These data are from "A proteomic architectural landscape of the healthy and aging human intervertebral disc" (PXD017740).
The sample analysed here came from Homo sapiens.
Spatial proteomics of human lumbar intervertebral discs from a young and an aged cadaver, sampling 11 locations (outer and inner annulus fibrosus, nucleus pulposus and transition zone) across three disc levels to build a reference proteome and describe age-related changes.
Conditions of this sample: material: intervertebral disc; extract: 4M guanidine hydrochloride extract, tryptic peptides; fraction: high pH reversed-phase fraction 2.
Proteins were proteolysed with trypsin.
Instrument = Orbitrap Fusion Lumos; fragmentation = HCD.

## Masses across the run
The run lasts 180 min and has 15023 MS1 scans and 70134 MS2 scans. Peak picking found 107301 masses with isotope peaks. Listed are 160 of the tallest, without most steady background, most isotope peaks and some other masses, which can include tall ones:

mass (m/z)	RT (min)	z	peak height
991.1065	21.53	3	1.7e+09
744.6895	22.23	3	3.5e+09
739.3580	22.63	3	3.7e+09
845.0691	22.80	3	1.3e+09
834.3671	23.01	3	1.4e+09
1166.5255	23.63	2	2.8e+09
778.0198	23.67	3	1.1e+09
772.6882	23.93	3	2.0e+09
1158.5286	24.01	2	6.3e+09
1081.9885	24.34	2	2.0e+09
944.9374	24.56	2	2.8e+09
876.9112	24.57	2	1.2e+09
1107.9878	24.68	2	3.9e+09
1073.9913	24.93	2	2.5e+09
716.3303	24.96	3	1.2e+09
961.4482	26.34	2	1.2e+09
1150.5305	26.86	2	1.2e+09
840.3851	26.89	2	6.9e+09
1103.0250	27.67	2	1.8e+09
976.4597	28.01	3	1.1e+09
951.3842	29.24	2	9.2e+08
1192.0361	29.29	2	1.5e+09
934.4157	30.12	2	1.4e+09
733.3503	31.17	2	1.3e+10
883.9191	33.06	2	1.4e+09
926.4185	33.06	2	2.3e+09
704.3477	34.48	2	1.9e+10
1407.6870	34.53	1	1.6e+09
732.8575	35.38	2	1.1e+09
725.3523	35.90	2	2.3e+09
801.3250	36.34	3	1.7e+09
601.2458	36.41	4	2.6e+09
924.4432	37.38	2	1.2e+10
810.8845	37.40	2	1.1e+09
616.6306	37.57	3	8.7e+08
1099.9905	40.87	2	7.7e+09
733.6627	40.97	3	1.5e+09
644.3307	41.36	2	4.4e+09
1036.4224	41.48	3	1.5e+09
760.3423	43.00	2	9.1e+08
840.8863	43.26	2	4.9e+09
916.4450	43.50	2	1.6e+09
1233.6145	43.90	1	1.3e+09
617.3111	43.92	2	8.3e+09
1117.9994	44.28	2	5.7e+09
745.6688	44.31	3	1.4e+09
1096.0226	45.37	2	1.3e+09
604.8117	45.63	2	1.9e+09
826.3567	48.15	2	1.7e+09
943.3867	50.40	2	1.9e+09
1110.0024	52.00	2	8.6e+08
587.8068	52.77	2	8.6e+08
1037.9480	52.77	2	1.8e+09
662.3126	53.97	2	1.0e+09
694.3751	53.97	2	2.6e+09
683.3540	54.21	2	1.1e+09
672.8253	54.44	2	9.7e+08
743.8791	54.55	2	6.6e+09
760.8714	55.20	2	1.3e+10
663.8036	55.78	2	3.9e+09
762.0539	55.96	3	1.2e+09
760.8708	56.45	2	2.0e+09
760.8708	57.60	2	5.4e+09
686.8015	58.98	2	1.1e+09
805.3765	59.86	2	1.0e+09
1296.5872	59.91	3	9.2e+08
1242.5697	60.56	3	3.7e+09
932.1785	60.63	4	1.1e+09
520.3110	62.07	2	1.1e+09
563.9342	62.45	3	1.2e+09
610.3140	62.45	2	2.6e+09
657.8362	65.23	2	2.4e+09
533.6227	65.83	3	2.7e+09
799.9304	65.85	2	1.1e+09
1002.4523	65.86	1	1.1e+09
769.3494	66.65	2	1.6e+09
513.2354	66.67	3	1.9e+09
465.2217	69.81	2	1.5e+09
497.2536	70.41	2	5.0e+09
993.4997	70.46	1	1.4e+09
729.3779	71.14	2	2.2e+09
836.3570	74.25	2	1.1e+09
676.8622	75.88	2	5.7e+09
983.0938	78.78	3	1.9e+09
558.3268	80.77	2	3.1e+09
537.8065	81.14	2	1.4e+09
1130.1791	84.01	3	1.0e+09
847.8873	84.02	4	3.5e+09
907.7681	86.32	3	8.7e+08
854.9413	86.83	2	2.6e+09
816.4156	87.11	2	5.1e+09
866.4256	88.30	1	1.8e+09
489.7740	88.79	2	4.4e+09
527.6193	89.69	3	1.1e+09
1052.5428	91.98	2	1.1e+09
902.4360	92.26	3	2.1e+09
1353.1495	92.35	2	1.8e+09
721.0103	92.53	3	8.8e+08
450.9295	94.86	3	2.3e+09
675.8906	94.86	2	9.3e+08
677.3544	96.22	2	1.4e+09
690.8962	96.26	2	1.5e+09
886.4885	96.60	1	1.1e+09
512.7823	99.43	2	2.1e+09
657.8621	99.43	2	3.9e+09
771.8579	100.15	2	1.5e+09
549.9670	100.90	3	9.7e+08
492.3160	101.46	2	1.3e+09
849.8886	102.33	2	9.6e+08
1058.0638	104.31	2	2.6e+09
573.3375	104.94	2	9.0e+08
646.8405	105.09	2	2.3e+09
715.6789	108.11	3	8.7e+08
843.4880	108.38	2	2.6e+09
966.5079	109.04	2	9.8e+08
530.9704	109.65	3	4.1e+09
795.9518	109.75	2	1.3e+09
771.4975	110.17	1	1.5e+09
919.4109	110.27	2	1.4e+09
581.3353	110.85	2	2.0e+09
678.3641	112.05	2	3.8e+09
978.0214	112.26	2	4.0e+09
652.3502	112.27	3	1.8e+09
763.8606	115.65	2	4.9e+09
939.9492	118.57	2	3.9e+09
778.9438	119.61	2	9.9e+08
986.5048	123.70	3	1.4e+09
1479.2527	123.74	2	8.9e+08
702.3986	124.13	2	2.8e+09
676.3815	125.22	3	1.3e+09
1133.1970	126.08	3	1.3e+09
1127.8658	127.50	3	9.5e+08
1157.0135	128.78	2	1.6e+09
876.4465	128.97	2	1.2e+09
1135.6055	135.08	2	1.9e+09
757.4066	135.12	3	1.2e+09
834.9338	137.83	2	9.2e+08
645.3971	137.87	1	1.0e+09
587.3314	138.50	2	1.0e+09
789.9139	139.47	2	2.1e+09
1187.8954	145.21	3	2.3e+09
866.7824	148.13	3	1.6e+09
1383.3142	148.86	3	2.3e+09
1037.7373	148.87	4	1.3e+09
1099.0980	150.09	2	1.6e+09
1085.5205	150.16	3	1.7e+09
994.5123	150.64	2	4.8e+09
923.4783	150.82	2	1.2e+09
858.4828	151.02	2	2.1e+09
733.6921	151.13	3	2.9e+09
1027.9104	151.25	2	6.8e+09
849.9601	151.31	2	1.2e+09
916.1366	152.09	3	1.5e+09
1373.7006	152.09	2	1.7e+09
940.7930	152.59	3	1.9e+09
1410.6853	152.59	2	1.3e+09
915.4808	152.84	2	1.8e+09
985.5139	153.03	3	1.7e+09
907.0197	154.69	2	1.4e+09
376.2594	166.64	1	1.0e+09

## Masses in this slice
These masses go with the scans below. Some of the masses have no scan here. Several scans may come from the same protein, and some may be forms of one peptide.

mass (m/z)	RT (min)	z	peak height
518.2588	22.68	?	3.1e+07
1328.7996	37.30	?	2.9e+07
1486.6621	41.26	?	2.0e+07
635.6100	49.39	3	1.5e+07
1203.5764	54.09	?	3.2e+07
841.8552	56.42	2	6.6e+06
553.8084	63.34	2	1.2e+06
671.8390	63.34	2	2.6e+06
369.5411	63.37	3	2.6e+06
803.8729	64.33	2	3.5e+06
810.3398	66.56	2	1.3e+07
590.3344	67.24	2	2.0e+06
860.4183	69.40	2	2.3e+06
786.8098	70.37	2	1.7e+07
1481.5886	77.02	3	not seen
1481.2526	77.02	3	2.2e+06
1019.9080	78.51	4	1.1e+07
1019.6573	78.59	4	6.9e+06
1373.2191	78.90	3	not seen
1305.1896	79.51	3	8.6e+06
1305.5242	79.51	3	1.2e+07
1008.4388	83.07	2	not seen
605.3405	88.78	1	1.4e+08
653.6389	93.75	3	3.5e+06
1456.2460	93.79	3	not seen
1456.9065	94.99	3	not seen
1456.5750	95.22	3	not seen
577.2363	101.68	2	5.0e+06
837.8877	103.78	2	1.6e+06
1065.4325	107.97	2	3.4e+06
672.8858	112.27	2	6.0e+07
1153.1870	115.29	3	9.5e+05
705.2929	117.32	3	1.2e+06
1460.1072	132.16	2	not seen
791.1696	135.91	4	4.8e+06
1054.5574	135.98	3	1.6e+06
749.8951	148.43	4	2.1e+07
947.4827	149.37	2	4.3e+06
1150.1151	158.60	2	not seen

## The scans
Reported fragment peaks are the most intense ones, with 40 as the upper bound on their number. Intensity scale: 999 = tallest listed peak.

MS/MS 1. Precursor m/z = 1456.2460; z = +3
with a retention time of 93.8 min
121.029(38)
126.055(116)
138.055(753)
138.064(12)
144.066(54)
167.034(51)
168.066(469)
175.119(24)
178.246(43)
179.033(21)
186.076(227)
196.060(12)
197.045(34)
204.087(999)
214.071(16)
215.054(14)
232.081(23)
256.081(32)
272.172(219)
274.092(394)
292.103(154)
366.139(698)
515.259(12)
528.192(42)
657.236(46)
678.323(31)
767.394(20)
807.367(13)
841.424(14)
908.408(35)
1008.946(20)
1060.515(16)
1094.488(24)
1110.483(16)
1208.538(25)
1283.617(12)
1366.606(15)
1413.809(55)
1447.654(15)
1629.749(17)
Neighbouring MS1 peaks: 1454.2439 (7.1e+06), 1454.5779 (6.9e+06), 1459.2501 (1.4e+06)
Identified fragments: -
Sequences that fit: unidentified

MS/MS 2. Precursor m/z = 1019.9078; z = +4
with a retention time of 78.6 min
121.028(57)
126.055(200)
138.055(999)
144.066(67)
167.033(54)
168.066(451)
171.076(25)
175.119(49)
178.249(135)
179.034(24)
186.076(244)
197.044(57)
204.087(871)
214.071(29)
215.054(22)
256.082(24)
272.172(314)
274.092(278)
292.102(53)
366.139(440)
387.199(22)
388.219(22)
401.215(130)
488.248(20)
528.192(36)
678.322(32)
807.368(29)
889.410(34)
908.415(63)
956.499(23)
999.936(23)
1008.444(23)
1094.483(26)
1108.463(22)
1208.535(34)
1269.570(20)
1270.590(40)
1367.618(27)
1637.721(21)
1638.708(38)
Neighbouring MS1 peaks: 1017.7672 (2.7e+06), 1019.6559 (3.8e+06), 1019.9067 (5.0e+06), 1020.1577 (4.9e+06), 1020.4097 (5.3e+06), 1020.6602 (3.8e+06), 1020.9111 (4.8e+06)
Identified fragments: -
Sequences that fit: no peptide assigned

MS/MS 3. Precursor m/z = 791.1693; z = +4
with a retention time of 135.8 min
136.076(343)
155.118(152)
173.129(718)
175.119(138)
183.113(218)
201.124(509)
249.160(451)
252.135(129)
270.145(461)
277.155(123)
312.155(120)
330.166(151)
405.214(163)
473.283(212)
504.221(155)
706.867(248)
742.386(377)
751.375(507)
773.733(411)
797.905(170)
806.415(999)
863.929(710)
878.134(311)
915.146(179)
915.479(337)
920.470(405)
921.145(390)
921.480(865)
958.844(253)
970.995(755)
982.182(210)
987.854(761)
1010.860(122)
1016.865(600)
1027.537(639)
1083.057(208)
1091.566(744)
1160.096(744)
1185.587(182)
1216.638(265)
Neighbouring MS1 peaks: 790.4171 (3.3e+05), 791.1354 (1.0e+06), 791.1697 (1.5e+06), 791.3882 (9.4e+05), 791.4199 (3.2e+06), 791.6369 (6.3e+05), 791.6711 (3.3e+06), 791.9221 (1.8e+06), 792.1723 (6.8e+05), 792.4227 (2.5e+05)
Identified fragments: 175.119 y1 +R | 473.283 y4 +GLQ | 1185.587 y10 | 706.867 y12^2 +AR | 742.386 y13^2 +A | 806.415 y14^2 +Q | 863.929 y15^2 +D | 920.470 y16^2 +L | 970.995 y17^2 +T | 1027.537 y18^2 +L | 1091.566 y19^2 +Q | 1160.096 y20^2 +H | 773.733 y20^3 | 878.134 y23^3 +SLL | 921.145 y24^3 +E | 958.844 y25^3 +L | 987.854 y26^3 +S | 1016.865 y27^3 +S | 201.124 b2 +LS | 1216.638 b22^2 | 797.905 y14-NH3^2 | 1083.057 y19-NH3^2 | 183.113 b2-H2O | 270.145 b3-H2O | 173.129 a2 | 312.155 SLE-H2O internal | 330.166 SLE internal | 921.480 y24^3 13C
Sequences that fit:
* LSSLESLLHQLTLDQAARPQETQEGLQR (99%)

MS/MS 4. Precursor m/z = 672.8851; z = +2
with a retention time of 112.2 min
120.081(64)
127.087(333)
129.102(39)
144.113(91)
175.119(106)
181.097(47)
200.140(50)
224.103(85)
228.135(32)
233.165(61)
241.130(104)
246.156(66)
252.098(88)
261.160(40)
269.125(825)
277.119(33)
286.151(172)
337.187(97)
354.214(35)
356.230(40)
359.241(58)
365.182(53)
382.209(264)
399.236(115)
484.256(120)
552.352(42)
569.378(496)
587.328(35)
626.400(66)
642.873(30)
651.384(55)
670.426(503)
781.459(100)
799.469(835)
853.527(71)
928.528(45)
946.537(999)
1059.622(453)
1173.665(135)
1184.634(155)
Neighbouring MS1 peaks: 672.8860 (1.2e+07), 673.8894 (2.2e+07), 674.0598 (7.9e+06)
Identified fragments: 175.119 y1 +R | 246.156 y2 +A | 359.241 y3 +L | 569.378 y5 +PI | 670.426 y6 +T | 799.469 y7 +E | 946.537 y8 +F | 1059.622 y9 +L | 1173.665 y10 +N | 286.151 b2 +K(carb)N | 399.236 b3 +L | 552.352 y5-NH3 | 781.459 y7-H2O | 928.528 y8-H2O | 269.125 b2-NH3 | 382.209 b3-NH3 | 144.113 a1 | 200.140 NL-CO internal | 228.135 NL internal | 233.165 LF-CO internal | 261.160 LF internal | 277.119 FE internal | 120.081 imm. F
Sequences that fit:
* K(carb)NLFETPILAR (90%)

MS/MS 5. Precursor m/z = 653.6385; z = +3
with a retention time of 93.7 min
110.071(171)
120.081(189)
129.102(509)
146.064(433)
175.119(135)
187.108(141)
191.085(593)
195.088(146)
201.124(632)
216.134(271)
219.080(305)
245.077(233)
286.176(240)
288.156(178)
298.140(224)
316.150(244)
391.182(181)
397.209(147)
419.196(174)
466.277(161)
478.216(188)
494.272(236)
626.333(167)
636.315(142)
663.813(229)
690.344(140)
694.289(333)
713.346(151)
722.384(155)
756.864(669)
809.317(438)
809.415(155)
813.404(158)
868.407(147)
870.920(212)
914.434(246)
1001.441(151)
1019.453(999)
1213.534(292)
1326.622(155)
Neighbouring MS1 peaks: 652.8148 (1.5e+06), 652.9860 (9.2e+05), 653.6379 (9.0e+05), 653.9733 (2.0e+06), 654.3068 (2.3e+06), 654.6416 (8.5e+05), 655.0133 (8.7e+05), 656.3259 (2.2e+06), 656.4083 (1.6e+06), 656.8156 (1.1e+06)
Identified fragments: -
Sequences that fit: no confident match

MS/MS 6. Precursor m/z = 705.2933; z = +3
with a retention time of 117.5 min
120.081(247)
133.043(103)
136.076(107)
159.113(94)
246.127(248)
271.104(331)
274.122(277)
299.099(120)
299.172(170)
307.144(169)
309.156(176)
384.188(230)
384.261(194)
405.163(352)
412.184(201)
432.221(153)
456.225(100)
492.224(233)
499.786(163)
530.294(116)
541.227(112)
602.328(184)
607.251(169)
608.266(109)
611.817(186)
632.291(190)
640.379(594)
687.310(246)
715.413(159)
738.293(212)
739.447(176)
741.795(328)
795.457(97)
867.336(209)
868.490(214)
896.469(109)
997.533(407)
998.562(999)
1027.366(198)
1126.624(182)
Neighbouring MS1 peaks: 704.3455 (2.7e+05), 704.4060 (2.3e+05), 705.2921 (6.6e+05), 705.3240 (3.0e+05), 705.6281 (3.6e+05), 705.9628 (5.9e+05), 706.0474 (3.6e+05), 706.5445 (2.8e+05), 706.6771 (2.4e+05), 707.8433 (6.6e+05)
Identified fragments: 307.144 y2 +C(cam)K | 492.224 y4 +GQ | 607.251 y5 +D | 738.293 y6 +M | 867.336 y7 +E | 1027.366 y8 +C(cam) | 741.795 y12^2 | 274.122 b2 +C(cam)L | 405.163 b3 +M | 632.291 b5 +LN | 133.043 a1 | 246.127 a2 | 309.156 NPP internal | 456.225 MLNP internal | 120.081 imm. F
Sequences that fit:
* C(cam)LMLNPPNFC(cam)EMDGQC(cam)K (99%)

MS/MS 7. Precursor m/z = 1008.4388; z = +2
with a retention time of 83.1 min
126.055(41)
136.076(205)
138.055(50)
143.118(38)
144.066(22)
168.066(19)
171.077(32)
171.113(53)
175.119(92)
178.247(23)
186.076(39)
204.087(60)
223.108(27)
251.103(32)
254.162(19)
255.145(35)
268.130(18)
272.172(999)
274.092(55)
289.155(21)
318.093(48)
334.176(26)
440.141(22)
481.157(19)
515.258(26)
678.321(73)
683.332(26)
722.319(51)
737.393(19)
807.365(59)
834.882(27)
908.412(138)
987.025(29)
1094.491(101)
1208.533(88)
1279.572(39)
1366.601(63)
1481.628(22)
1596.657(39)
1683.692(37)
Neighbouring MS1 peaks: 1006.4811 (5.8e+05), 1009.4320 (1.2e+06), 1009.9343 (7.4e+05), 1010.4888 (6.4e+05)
Identified fragments: 175.119 y1 +R | 272.172 y2 +P | 515.258 y4 +QD | 678.321 y5 +Y | 807.365 y6 +E | 908.412 y7 +T | 1094.491 y8 +W | 1208.533 y9 +N | 1279.572 y10 +A | 1366.601 y11 +S | 1481.628 y12 +D | 171.113 b2 +VA | 334.176 b3 +Y | 254.162 y2-H2O | 255.145 y2-NH3 | 143.118 a2 | 223.108 YS-CO internal | 251.103 YS internal | 136.076 imm. Y
Sequences that fit:
* VAYSNDSANWTEYQDPR (99%)

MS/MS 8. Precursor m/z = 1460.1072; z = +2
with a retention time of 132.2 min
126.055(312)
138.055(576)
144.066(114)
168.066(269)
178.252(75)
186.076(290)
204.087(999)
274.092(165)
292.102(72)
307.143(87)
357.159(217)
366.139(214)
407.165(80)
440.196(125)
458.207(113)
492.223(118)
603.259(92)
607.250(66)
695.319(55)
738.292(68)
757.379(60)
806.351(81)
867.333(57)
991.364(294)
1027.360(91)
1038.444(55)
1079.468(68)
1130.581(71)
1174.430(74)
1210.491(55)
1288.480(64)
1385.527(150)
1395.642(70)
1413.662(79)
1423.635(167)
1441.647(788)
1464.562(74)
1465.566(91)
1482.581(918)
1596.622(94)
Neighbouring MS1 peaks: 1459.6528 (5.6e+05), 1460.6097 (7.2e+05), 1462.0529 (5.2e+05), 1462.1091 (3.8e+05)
Relative to scan 6, the neutral mass is about 805.34 Da heavier. Recurring here: scan 6's y2, y4, y5, y6, y7 and y8. Moved by the same mass: that scan's b2 to 1079.468 (b9 here).
Identified fragments: 307.143 y2 +C(cam)K | 492.223 y4 +GQ | 607.250 y5 +D | 738.292 y6 +M | 867.333 y7 +E | 1027.360 y8 +C(cam) | 1174.430 y9 +F | 1288.480 y10 +N | 1385.527 y11 +P | 1482.581 y12 +P | 1596.622 y13 +N | 357.159 b3 +C(cam)PV | 458.207 b4 +T | 806.351 b7 +YGQ | 1079.468 b9 +C(cam)L | 1464.562 y12-H2O | 1465.566 y12-NH3 | 440.196 b4-H2O | 603.259 b5-H2O
Sequences that fit:
* C(cam)PVTYGQC(cam)LMLNPPNFC(cam)EMDGQC(cam)K (99%)

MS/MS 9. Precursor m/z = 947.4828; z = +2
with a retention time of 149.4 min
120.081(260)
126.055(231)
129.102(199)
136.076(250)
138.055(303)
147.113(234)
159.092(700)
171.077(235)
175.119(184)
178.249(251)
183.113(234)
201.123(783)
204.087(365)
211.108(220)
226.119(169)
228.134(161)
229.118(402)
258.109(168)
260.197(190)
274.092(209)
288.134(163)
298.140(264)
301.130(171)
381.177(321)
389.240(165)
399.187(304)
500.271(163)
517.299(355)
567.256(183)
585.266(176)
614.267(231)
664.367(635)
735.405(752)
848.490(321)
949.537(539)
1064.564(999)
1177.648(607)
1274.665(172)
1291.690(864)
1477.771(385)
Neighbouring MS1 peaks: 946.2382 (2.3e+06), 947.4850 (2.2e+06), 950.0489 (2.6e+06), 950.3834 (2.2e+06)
Identified fragments: 147.113 y1 +K | 260.197 y2 +L | 389.240 y3 +E | 517.299 y4 +Q | 664.367 y5 +F | 735.405 y6 +A | 848.490 y7 +L | 949.537 y8 +T | 1064.564 y9 +D | 1177.648 y10 +L | 1291.690 y11 +N | 1477.771 y12 +W | 229.118 b2 +EV | 129.102 y1-H2O | 500.271 y4-NH3 | 1274.665 y11-NH3 | 211.108 b2-H2O | 298.140 b3-H2O | 399.187 b4-H2O | 585.266 b5-H2O | 201.123 a2 | 228.134 NL internal | 258.109 QE internal | 288.134 TW internal | 301.130 WN internal | 120.081 imm. F | 159.092 imm. W
Sequences that fit:
* EVSTWNLDTLAFQELK (99%)

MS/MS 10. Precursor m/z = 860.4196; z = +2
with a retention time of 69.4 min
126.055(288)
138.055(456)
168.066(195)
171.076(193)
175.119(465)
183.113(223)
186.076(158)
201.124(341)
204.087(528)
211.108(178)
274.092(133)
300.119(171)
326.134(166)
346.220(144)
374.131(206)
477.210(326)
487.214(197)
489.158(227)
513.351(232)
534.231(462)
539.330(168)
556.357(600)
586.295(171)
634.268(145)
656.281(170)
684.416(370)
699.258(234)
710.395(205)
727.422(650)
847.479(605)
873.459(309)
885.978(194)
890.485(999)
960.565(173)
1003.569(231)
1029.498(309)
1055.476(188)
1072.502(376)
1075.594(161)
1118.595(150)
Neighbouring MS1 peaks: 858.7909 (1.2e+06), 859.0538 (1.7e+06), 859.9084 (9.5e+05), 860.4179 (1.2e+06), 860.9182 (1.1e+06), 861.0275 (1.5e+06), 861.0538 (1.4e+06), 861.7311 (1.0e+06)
Identified fragments: 175.119 y1 +R | 346.220 y2 +K(carb) | 556.357 y4 +PI | 727.422 y6 +GN | 890.485 y7 +Y | 1003.569 y8 +I | 1118.595 y9 +D | 539.330 y4-NH3 | 710.395 y6-NH3 | 873.459 y7-NH3 | 211.108 b2-H2O | 326.134 b3-H2O | 699.258 b7-H2O | 201.124 a2 | 374.131 DSGN internal
Sequences that fit:
* EVDSGNDIYGNPIK(carb)R (90%)

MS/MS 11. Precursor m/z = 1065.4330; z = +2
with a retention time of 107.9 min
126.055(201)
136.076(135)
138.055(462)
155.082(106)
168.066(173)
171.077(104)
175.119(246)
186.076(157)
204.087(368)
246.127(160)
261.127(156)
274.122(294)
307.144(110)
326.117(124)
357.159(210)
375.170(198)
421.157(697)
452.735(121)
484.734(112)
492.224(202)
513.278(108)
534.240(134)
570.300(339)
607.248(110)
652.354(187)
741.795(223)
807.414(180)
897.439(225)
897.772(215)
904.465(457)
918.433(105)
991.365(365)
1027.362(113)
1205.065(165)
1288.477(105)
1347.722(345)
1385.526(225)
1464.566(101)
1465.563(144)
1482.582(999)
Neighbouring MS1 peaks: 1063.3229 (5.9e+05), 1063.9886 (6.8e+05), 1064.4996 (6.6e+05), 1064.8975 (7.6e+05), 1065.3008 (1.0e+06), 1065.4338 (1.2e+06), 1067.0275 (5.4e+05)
Compared with scan 6, the neutral mass is about 15.99 Da heavier. The peaks in common include scan 6's b2, y2, y4, y5, y8 and y12^2. Shifted by that mass: scan 6's b3 to 421.157.
Identified fragments: 307.144 y2 +C(cam)K | 492.224 y4 +GQ | 607.248 y5 +D | 1027.362 y8 +C(cam)EM | 1288.477 y10 +NF | 1385.526 y11 +P | 1482.582 y12 +P | 741.795 y12^2 | 274.122 b2 +C(cam)L | 421.157 b3 +M(ox) | 534.240 b4 +L | 1464.566 y12-H2O | 1465.563 y12-NH3 | 357.159 b3-CH4SO | 246.127 a2 | 375.170 M(ox)LN internal
Sequences that fit:
* C(cam)LM(ox)LNPPNFC(cam)EMDGQC(cam)K (99%)

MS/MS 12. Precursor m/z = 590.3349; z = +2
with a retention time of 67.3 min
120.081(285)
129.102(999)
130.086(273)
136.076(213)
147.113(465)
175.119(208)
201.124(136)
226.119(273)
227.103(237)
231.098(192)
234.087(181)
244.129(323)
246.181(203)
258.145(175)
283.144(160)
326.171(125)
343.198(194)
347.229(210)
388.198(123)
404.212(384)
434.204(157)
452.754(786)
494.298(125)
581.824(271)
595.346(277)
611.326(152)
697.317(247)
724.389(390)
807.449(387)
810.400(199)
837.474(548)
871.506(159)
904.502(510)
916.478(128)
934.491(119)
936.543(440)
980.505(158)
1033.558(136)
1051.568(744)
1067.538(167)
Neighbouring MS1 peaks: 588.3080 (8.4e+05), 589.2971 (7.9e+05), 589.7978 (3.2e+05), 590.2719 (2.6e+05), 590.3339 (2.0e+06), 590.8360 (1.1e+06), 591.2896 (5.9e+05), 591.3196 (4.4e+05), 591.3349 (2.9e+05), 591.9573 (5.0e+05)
Identified fragments: 147.113 y1 +K | 246.181 y2 +V | 347.229 y3 +T | 494.298 y4 +F | 595.346 y5 +T | 724.389 y6 +E | 837.474 y7 +L | 936.543 y8 +V | 1051.568 y9 +D | 244.129 b2 +KD | 343.198 b3 +V | 934.491 b8 | 1033.558 b9 +V | 129.102 y1-H2O | 130.086 y1-NH3 | 226.119 b2-H2O | 227.103 b2-NH3 | 326.171 b3-NH3 | 916.478 b8-H2O | 581.824 precursor-NH3^2 | 231.098 ET internal | 120.081 imm. F
Sequences that fit:
* KDVLETFTVK (99%)
Looks chimeric with: ISGLIYEETR (2+), giving 175.119 y1 | 201.124 b2 | 258.145 b3 | 697.317 y5 | 810.400 y6 | 980.505 y8 | 1067.538 y9

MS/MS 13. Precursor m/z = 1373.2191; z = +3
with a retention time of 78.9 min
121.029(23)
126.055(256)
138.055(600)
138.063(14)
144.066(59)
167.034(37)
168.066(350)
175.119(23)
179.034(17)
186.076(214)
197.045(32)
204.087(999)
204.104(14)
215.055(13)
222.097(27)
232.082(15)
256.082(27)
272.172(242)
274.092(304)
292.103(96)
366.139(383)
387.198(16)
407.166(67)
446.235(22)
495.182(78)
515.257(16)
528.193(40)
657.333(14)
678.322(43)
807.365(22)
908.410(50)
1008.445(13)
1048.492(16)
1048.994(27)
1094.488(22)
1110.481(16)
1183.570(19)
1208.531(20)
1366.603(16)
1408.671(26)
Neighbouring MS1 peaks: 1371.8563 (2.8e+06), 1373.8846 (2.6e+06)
Identified fragments: -
Sequences that fit: no peptide assigned

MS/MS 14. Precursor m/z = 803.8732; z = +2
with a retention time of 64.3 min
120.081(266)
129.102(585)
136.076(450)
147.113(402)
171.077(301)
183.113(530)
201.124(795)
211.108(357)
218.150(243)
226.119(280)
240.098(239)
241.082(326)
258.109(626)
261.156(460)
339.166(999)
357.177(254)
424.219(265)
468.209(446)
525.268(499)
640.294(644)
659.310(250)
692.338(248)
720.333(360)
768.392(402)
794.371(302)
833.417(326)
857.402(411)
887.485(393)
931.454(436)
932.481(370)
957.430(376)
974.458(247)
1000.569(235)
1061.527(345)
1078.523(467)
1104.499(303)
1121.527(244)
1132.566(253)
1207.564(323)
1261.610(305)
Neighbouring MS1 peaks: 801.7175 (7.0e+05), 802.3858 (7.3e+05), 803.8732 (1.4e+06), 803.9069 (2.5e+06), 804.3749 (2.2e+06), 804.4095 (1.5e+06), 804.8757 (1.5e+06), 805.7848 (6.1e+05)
Identified fragments: 147.113 y1 +K | 261.156 y2 +N | 424.219 y3 +Y | 525.268 y4 +T | 640.294 y5 +D | 974.458 y7 +YK(carb) | 1121.527 y8 +F | 357.177 b3 +EVQ | 129.102 y1-H2O | 794.371 y6-NH3 | 957.430 y7-NH3 | 1104.499 y8-NH3 | 211.108 b2-H2O | 339.166 b3-H2O | 468.209 b4-H2O | 201.124 a2 | 240.098 QE-H2O internal | 258.109 QE internal | 120.081 imm. F | 136.076 imm. Y
Sequences that fit:
* EVQEFYK(carb)DTYNK (60%)
* something else (40%)

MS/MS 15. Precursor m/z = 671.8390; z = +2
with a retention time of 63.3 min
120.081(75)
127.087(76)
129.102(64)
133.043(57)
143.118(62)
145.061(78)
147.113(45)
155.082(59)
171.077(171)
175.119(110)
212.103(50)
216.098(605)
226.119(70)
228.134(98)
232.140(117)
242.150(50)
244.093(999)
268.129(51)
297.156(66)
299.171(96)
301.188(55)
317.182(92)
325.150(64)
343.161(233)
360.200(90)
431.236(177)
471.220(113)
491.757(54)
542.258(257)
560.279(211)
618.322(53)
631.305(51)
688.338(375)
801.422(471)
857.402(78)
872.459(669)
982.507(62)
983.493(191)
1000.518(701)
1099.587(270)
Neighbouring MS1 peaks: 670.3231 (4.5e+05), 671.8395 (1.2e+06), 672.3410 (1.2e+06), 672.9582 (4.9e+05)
Identified fragments: 175.119 y1 +R | 232.140 y2 +G | 360.200 y3 +Q | 431.236 y4 +A | 560.279 y5 +E | 688.338 y6 +Q | 801.422 y7 +L | 872.459 y8 +A | 1000.518 y9 +Q | 1099.587 y10 +V | 244.093 b2 +(cam)-DA | 343.161 b3 +V | 471.220 b4 +Q | 542.258 b5 +A | 982.507 y9-H2O | 491.757 y9-H2O^2 | 325.150 b3-H2O | 145.061 a1 | 216.098 a2 | 228.134 VQ internal | 242.150 LQ internal | 299.171 AVQ internal
Sequences that fit:
* (cam)-DAVQALQEAQGR (65%)
* D(cam)AVQALQEAQGR (5%)
* something else (30%)
These differ only in where the modification sits.

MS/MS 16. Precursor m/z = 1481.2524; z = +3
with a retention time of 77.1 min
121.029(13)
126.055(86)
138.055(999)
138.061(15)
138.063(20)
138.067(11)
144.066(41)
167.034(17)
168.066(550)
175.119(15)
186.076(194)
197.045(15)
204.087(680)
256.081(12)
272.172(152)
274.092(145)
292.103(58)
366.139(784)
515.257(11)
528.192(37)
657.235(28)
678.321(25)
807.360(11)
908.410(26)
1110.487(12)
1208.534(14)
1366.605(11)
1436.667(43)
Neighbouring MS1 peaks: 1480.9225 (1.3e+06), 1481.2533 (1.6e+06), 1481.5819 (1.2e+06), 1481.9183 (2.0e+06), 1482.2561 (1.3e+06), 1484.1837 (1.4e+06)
Identified fragments: -
Sequences that fit: unknown

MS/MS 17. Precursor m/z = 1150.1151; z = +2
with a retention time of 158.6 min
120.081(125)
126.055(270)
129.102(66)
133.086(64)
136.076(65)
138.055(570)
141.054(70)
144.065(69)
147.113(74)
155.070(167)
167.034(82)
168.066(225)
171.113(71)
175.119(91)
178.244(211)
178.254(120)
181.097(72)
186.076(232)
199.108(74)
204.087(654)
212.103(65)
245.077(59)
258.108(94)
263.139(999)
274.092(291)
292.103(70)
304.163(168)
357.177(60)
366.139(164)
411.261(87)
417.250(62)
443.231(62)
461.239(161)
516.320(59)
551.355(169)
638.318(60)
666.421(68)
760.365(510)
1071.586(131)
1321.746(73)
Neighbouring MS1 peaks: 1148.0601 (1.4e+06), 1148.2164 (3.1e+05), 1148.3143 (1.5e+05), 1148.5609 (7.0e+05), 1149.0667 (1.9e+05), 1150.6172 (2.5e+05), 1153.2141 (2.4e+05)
Identified fragments: 263.139 y2 +PF | 461.239 y4 +PT | 171.113 b2 +GI | 1321.746 b14 | 443.231 y4-H2O | 638.318 b7-H2O | 304.163 GVF internal | 411.261 LPTV internal | 417.250 GVFI internal | 120.081 imm. F
Sequences that fit:
* GIGDEALPTVLVGVFIEQPTPF (60%)
* something else (40%)

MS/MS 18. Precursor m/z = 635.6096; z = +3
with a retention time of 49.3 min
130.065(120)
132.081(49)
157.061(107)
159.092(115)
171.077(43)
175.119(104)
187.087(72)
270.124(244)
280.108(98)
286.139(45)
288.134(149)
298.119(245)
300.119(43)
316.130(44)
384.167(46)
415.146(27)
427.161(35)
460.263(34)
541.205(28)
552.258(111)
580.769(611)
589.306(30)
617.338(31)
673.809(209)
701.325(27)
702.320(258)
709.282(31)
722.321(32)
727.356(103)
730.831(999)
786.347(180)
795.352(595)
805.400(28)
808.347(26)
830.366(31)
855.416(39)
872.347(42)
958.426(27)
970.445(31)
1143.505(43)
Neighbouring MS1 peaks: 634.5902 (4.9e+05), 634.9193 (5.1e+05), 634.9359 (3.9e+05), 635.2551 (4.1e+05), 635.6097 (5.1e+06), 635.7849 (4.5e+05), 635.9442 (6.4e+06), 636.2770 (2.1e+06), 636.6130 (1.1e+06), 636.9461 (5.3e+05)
Identified fragments: 175.119 y1 +R | 460.263 y3 +RE | 589.306 y4 +E | 552.258 y9^2 | 580.769 y10^2 +G | 673.809 y11^2 +W | 702.320 y12^2 +G | 730.831 y13^2 +G | 795.352 y14^2 +E | 316.130 b2 +EW | 701.325 y5-NH3 | 830.366 y6-NH3 | 958.426 y7-NH3 | 1143.505 y10-NH3 | 722.321 y13-NH3^2 | 786.347 y14-H2O^2 | 298.119 b2-H2O | 427.161 b3-H2O | 541.205 b5-H2O | 288.134 a2 | 159.092 imm. W
Sequences that fit:
* EWEGGWGGAQEEERER (99%)

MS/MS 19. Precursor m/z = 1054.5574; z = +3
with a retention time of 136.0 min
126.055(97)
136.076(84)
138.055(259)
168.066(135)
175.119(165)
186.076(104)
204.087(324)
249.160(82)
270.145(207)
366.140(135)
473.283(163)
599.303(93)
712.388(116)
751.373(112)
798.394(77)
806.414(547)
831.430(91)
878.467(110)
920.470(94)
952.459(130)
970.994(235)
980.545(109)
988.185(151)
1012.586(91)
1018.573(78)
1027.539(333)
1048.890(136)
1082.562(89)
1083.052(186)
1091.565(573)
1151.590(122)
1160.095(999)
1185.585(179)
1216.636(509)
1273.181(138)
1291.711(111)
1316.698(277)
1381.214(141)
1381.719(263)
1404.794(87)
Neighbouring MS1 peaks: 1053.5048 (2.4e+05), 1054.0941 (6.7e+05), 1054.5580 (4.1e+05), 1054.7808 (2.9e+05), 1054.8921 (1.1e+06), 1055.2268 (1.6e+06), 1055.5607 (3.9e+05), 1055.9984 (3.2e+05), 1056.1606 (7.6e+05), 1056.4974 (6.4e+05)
The same neutral mass as scan 3, at another charge and at about the same time. Recurring here: that scan's y4, y10, y14^2, y16^2, y17^2, y18^2, y19^2 and y20^2.
Identified fragments: 175.119 y1 +R | 473.283 y4 +GLQ | 831.430 y7 +TQE | 1185.585 y10 +PQE | 806.414 y14^2 | 920.470 y16^2 +LD | 970.994 y17^2 +T | 1027.539 y18^2 +L | 1091.565 y19^2 +Q | 1160.095 y20^2 +H | 1273.181 y22^2 +LL | 1316.698 y23^2 +S | 1381.214 y24^2 +E | 980.545 b9 | 1216.636 b22^2 | 1082.562 y19-H2O^2 | 1083.052 y19-NH3^2 | 1151.590 y20-NH3^2 | 270.145 b3-H2O | 599.303 b6-H2O | 712.388 b7-H2O | 1048.890 precursor-NH3^3 | 1381.719 y24^2 13C
Sequences that fit:
* LSSLESLLHQLTLDQAARPQETQEGLQR (99%)

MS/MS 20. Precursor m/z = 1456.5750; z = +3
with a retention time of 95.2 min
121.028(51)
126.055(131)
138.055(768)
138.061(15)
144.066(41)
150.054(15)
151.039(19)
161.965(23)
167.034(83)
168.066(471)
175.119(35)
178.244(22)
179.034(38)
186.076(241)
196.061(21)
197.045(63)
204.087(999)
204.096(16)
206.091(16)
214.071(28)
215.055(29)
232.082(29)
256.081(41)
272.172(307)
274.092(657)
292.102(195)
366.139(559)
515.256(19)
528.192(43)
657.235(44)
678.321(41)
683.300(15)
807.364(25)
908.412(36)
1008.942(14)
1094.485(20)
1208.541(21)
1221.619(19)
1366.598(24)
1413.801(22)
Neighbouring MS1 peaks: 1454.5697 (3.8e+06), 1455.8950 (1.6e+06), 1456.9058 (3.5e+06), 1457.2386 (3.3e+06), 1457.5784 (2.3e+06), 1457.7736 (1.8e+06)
Identified fragments: -
Sequences that fit: not identified

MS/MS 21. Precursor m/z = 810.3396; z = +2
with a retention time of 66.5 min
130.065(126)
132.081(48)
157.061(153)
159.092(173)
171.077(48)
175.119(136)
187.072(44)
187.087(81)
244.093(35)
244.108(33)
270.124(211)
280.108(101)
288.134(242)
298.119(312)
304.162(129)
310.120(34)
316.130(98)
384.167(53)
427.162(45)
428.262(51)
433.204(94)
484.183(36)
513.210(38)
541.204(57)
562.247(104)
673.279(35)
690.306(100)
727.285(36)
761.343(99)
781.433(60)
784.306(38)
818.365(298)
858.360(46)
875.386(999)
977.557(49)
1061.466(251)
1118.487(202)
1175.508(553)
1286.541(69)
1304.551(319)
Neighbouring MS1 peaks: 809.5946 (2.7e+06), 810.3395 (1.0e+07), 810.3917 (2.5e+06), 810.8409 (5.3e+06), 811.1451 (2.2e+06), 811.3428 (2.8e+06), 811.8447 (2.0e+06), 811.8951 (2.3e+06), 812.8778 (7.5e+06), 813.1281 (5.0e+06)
Relative to scan 18, this peptide measures about 285.14 Da lighter. The peaks in common include scan 18's b2 and y1. Moved by the same mass: scan 18's y4 to 304.162 (y2 here).
Identified fragments: 175.119 y1 +R | 304.162 y2 +E | 433.204 y3 +E | 562.247 y4 +E | 690.306 y5 +Q | 761.343 y6 +A | 818.365 y7 +G | 875.386 y8 +G | 1061.466 y9 +W | 1118.487 y10 +G | 1175.508 y11 +G | 1304.551 y12 +E | 316.130 b2 +EW | 673.279 y5-NH3 | 858.360 y8-NH3 | 1286.541 y12-H2O | 298.119 b2-H2O | 427.162 b3-H2O | 484.183 b4-H2O | 541.204 b5-H2O | 727.285 b6-H2O | 784.306 b7-H2O | 288.134 a2 | 187.072 EG internal | 244.093 EGG internal | 244.108 GW internal | 159.092 imm. W
Sequences that fit:
* EWEGGWGGAQEEER (99%)

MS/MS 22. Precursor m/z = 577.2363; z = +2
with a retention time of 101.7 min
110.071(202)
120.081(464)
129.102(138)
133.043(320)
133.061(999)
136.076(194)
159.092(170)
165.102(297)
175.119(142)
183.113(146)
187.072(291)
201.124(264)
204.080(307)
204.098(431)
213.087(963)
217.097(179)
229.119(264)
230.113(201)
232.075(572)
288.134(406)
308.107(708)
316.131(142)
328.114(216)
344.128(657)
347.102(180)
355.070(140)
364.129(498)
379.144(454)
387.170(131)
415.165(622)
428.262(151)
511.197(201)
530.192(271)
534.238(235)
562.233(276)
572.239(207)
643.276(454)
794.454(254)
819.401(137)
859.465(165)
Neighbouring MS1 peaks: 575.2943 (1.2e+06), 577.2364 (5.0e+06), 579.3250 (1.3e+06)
Identified fragments: 133.061 y1 +N | 204.098 y2 +A | 364.129 y3 +C(cam) | 511.197 y4 +F | 229.119 b2 +LD | 572.239 b5 +PDM | 643.276 b6 +A | 187.072 y2-NH3 | 347.102 y3-NH3 | 201.124 a2 | 328.114 DPD internal | 344.128 PDM internal | 379.144 AFC(cam) internal | 415.165 PDMA internal | 562.233 PDMAF internal | 120.081 imm. F | 133.043 imm. C(cam)
Sequences that fit:
* LDPDMAFC(cam)AN (99%)

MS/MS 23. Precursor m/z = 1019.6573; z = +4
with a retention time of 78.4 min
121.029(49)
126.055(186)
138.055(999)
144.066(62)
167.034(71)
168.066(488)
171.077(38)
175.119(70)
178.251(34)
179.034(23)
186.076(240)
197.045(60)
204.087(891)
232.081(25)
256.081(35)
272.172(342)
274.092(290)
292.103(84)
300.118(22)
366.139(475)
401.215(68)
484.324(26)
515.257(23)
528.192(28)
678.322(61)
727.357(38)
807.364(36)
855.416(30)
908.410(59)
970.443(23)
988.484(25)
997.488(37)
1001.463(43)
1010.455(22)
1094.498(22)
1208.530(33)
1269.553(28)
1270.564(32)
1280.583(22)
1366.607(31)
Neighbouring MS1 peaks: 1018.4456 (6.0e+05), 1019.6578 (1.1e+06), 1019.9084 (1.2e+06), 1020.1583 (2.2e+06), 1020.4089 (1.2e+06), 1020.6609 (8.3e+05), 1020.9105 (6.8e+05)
Identified fragments: -
Sequences that fit: no confident match

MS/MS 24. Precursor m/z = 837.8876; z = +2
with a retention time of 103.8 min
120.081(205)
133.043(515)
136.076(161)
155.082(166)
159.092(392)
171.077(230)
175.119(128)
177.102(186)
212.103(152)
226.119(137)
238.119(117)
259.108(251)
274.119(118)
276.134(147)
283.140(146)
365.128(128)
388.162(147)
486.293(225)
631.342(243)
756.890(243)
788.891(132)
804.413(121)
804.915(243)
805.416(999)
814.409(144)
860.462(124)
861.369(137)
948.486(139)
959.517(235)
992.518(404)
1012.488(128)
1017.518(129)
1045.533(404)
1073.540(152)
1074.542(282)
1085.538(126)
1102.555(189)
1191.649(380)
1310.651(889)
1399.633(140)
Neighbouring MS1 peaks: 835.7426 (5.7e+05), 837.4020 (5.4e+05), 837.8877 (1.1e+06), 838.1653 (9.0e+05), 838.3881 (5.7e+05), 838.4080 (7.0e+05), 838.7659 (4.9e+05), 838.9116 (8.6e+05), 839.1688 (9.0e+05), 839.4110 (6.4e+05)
Identified fragments: 276.134 y2 +WA | 814.409 y8 | 1085.538 y10 +DR | 1310.651 y12 +PQ | 365.128 b3 +GFC(cam) | 861.369 b7 | 1399.633 b13 | 177.102 a2 | 120.081 imm. F | 133.043 imm. C(cam) | 159.092 imm. W
Sequences that fit:
* GFC(cam)PQDRPPSLGSWA (65%)
* something else (35%)

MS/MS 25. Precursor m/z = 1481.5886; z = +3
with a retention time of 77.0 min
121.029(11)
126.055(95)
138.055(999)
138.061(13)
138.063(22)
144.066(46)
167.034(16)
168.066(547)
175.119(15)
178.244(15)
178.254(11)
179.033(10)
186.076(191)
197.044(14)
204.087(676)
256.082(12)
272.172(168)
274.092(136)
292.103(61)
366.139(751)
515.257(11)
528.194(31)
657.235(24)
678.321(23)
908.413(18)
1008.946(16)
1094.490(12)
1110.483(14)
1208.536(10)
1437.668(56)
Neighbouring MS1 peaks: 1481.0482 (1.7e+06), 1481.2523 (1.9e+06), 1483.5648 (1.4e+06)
Identified fragments: -
Sequences that fit: unassigned

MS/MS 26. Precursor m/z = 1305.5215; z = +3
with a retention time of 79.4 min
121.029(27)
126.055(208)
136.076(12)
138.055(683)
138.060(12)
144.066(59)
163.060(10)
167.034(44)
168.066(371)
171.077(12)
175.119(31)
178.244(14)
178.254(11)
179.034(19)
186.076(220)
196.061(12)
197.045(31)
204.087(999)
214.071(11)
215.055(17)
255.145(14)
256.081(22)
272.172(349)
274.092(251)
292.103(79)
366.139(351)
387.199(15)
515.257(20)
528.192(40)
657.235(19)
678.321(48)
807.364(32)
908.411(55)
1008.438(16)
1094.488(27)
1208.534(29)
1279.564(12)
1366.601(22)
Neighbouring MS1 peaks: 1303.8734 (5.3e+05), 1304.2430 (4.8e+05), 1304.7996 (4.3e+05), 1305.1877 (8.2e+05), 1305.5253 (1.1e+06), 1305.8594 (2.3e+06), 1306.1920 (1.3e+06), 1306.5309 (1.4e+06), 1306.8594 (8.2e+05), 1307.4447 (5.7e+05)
Identified fragments: -
Sequences that fit: unknown

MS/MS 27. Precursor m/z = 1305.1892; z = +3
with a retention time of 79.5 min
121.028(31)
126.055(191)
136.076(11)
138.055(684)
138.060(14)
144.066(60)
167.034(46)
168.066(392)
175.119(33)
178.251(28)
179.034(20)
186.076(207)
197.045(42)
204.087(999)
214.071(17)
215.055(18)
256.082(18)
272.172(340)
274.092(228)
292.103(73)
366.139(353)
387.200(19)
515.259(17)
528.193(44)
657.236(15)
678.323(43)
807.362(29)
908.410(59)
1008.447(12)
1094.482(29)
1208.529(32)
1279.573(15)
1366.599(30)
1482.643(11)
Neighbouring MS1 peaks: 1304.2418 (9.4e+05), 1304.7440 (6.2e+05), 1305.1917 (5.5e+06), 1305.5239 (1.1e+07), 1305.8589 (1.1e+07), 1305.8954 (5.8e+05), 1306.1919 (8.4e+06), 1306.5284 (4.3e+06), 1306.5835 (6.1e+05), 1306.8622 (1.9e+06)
Identified fragments: -
Sequences that fit: unassigned

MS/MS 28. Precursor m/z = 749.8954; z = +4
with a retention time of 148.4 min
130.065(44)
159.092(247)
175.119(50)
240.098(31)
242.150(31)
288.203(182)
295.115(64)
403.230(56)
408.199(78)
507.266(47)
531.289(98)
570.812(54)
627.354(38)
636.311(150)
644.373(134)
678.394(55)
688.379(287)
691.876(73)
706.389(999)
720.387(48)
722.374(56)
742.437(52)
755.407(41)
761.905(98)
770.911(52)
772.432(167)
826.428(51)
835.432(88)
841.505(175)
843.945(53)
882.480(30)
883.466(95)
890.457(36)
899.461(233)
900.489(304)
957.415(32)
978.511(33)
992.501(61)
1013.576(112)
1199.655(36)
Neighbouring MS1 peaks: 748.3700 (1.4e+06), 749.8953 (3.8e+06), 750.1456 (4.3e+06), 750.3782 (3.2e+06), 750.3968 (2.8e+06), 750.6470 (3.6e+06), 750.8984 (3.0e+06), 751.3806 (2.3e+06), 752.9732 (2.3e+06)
Identified fragments: 175.119 y1 +R | 288.203 y2 +L | 403.230 y3 +D | 531.289 y4 +Q | 644.373 y5 +L | 772.432 y6 +Q | 900.489 y7 +Q | 1013.576 y8 +L | 1199.655 y9 +W | 742.437 b6 | 841.505 b7 +V | 570.812 b10^2 +PSD | 627.354 b11^2 +L | 691.876 b12^2 +E | 720.387 b13^2 +G | 770.911 b14^2 +T | 835.432 b15^2 +E | 899.461 b16^2 +Q | 992.501 b17^2 +W | 755.407 y6-NH3 | 882.480 y7-H2O | 883.466 y7-NH3 | 761.905 b14-H2O^2 | 826.428 b15-H2O^2 | 890.457 b16-H2O^2 | 242.150 LQ internal | 159.092 imm. W
Sequences that fit:
* LLLQHHVPSDLEGTEQWLQQLQDLR (99%)

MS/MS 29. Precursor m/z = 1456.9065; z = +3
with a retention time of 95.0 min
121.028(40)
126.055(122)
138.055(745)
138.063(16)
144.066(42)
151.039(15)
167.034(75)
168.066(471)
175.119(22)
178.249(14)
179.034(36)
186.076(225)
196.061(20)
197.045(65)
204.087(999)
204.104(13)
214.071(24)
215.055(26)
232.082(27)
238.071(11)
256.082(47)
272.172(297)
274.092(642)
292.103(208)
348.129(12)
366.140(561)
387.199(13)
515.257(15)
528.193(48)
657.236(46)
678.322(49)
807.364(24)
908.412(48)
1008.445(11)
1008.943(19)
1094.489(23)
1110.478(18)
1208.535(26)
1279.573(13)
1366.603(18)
Identified fragments: -
Sequences that fit: no reliable match

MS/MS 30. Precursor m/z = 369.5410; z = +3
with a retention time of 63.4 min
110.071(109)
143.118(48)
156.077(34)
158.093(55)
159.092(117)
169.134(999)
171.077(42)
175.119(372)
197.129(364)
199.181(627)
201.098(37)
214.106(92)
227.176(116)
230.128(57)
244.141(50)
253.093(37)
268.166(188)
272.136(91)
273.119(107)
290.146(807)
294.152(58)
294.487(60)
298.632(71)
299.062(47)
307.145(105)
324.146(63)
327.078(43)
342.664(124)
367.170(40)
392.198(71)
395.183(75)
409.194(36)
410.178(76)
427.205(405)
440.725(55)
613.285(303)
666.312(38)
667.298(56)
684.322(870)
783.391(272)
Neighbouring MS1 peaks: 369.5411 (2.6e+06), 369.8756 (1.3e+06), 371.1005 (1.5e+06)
Identified fragments: 175.119 y1 +R | 290.146 y2 +N(deam) | 427.205 y3 +H | 214.106 y3^2 | 613.285 y4 +W | 307.145 y4^2 | 684.322 y5 +A | 342.664 y5^2 | 783.391 y6 +V | 392.198 y6^2 | 440.725 y7^2 +P | 294.152 y7^3 | 227.176 b2 +IL | 158.093 y1-NH3 | 272.136 y2-H2O | 273.119 y2-NH3 | 409.194 y3-H2O | 410.178 y3-NH3 | 298.632 y4-NH3^2 | 667.298 y5-NH3 | 199.181 a2 | 169.134 PV-CO internal | 197.129 PV internal | 253.093 HN(deam) internal | 268.166 PVA internal | 324.146 WH internal | 395.183 AWH internal | 110.071 imm. H | 159.092 imm. W | 294.487 y7^3 13C
Sequences that fit:
* ILPVAWHN(deam)R (90%)

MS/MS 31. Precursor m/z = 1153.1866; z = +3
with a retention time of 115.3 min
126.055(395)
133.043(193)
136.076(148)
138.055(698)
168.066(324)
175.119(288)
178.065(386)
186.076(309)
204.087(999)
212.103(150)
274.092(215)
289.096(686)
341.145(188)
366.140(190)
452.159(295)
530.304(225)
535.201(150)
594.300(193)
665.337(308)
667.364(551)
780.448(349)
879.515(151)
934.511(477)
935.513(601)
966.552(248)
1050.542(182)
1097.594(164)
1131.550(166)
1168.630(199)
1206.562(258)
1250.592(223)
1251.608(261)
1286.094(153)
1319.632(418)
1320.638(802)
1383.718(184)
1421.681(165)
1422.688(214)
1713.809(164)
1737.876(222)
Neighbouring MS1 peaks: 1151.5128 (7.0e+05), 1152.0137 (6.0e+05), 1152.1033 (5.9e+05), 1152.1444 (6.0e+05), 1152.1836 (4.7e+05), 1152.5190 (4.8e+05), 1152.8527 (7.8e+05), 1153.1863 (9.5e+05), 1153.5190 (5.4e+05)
Identified fragments: 175.119 y1 +R | 530.304 y4 +NLQ | 667.364 y5 +H | 780.448 y6 +I | 879.515 y7 +V | 966.552 y8 +S | 1097.594 y9 +M | 1168.630 y10 +A | 1383.718 y12 +SQ | 1737.876 y15 +PEQ | 1206.562 y21^2 | 289.096 b2 +C(cam)Q | 452.159 b3 +Y | 535.201 b4-H2O | 133.043 a1 | 341.145 PNE internal | 136.076 imm. Y
Sequences that fit:
* C(cam)QYTFSVASPNESSC(cam)PEQSQAMSVIHNLQR selected as M+2 (90%)

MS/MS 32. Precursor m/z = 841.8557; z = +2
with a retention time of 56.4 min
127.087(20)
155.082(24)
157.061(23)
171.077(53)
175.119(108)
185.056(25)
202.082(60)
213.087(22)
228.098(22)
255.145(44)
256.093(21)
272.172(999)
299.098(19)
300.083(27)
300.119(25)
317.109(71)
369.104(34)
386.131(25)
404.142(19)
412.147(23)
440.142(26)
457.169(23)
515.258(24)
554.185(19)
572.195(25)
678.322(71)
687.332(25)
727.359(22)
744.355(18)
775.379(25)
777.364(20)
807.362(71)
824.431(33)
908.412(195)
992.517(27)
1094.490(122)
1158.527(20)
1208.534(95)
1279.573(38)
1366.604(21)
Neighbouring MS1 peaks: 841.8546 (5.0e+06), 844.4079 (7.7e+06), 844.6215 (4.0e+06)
Relative to scan 7, this peptide measures about 333.17 Da lighter. The peaks in common include scan 7's y4, y5, y6, y7, y8, y9, y10 and y11.
Identified fragments: 175.119 y1 +R | 272.172 y2 +P | 515.258 y4 +QD | 678.322 y5 +Y | 807.362 y6 +E | 908.412 y7 +T | 1094.490 y8 +W | 1208.534 y9 +N | 1279.573 y10 +A | 1366.604 y11 +S | 202.082 b2 +SN | 317.109 b3 +D | 404.142 b4 +S | 255.145 y2-NH3 | 185.056 b2-NH3 | 299.098 b3-H2O | 300.083 b3-NH3 | 386.131 b4-H2O | 457.169 b5-H2O | 572.195 b6-NH3 | 213.087 DP internal
Sequences that fit:
* SNDSANWTEYQDPR (99%)

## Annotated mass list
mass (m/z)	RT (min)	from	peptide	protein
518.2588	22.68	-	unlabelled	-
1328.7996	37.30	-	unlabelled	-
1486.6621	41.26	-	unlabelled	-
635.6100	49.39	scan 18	EWEGGWGGAQEEERER	CLEC11A
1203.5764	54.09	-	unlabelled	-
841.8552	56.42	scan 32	SNDSANWTEYQDPR	MFGE8
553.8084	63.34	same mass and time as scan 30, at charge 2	ILPVAWHN(deam)R	MFGE8
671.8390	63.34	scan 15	(cam)-DAVQALQEAQGR (uncertain)	CLEC11A, if the peptide is right
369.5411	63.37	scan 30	ILPVAWHN(deam)R	MFGE8
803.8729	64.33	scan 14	EVQEFYK(carb)DTYNK (uncertain)	CD9, if the peptide is right
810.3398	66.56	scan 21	EWEGGWGGAQEEER	CLEC11A
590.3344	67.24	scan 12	KDVLETFTVK	CD9
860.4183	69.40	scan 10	EVDSGNDIYGNPIK(carb)R	TIMP2
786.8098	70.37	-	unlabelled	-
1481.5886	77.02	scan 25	unlabelled	-
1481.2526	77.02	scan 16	unlabelled	-
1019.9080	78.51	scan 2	unlabelled	-
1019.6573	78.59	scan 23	unlabelled	-
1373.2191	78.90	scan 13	unlabelled	-
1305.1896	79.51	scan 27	unlabelled	-
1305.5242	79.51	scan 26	unlabelled	-
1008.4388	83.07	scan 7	VAYSNDSANWTEYQDPR	MFGE8
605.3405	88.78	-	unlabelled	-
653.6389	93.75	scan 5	unlabelled	-
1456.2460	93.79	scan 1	unlabelled	-
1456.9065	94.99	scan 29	unlabelled	-
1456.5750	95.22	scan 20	unlabelled	-
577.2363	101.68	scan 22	LDPDMAFC(cam)AN	PLOD1
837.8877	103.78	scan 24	GFC(cam)PQDRPPSLGSWA (uncertain)	FAM180B, if the peptide is right
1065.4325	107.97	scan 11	C(cam)LM(ox)LNPPNFC(cam)EMDGQC(cam)K	SLPI
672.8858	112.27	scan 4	K(carb)NLFETPILAR	MFGE8
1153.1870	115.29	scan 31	C(cam)QYTFSVASPNESSC(cam)PEQSQAMSVIHNLQR selected as M+2	MYOC
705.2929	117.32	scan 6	C(cam)LMLNPPNFC(cam)EMDGQC(cam)K	SLPI
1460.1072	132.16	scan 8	C(cam)PVTYGQC(cam)LMLNPPNFC(cam)EMDGQC(cam)K	SLPI
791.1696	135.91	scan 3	LSSLESLLHQLTLDQAARPQETQEGLQR	MYOC
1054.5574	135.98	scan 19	LSSLESLLHQLTLDQAARPQETQEGLQR	MYOC
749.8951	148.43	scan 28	LLLQHHVPSDLEGTEQWLQQLQDLR	FAM180B
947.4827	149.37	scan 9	EVSTWNLDTLAFQELK	MYOC
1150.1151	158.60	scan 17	GIGDEALPTVLVGVFIEQPTPF (uncertain)	PLOD1, if the peptide is right

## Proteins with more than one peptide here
- Scans 3, 9, 19 and 31: 3 peptides of Myocilin (MYOC, Q99972). These scans cover residues 47-76, 92-119 and 201-216 of its 504 residues.
- Scans 4, 7, 30 and 32: 4 peptides of Lactadherin (MFGE8, Q08431). These scans cover residues 321-337, 355-365 and 369-377 of its 387 residues.
- Scans 6, 8 and 11: 2 peptides of Antileukoproteinase (SLPI, P03973). These scans cover residues 89-112 of its 132 residues.
- Scans 18 and 21: 2 peptides of C-type lectin domain family 11 member A (CLEC11A, Q9Y240). These scans cover residues 28-43 of its 323 residues. Scan 15 may belong here too.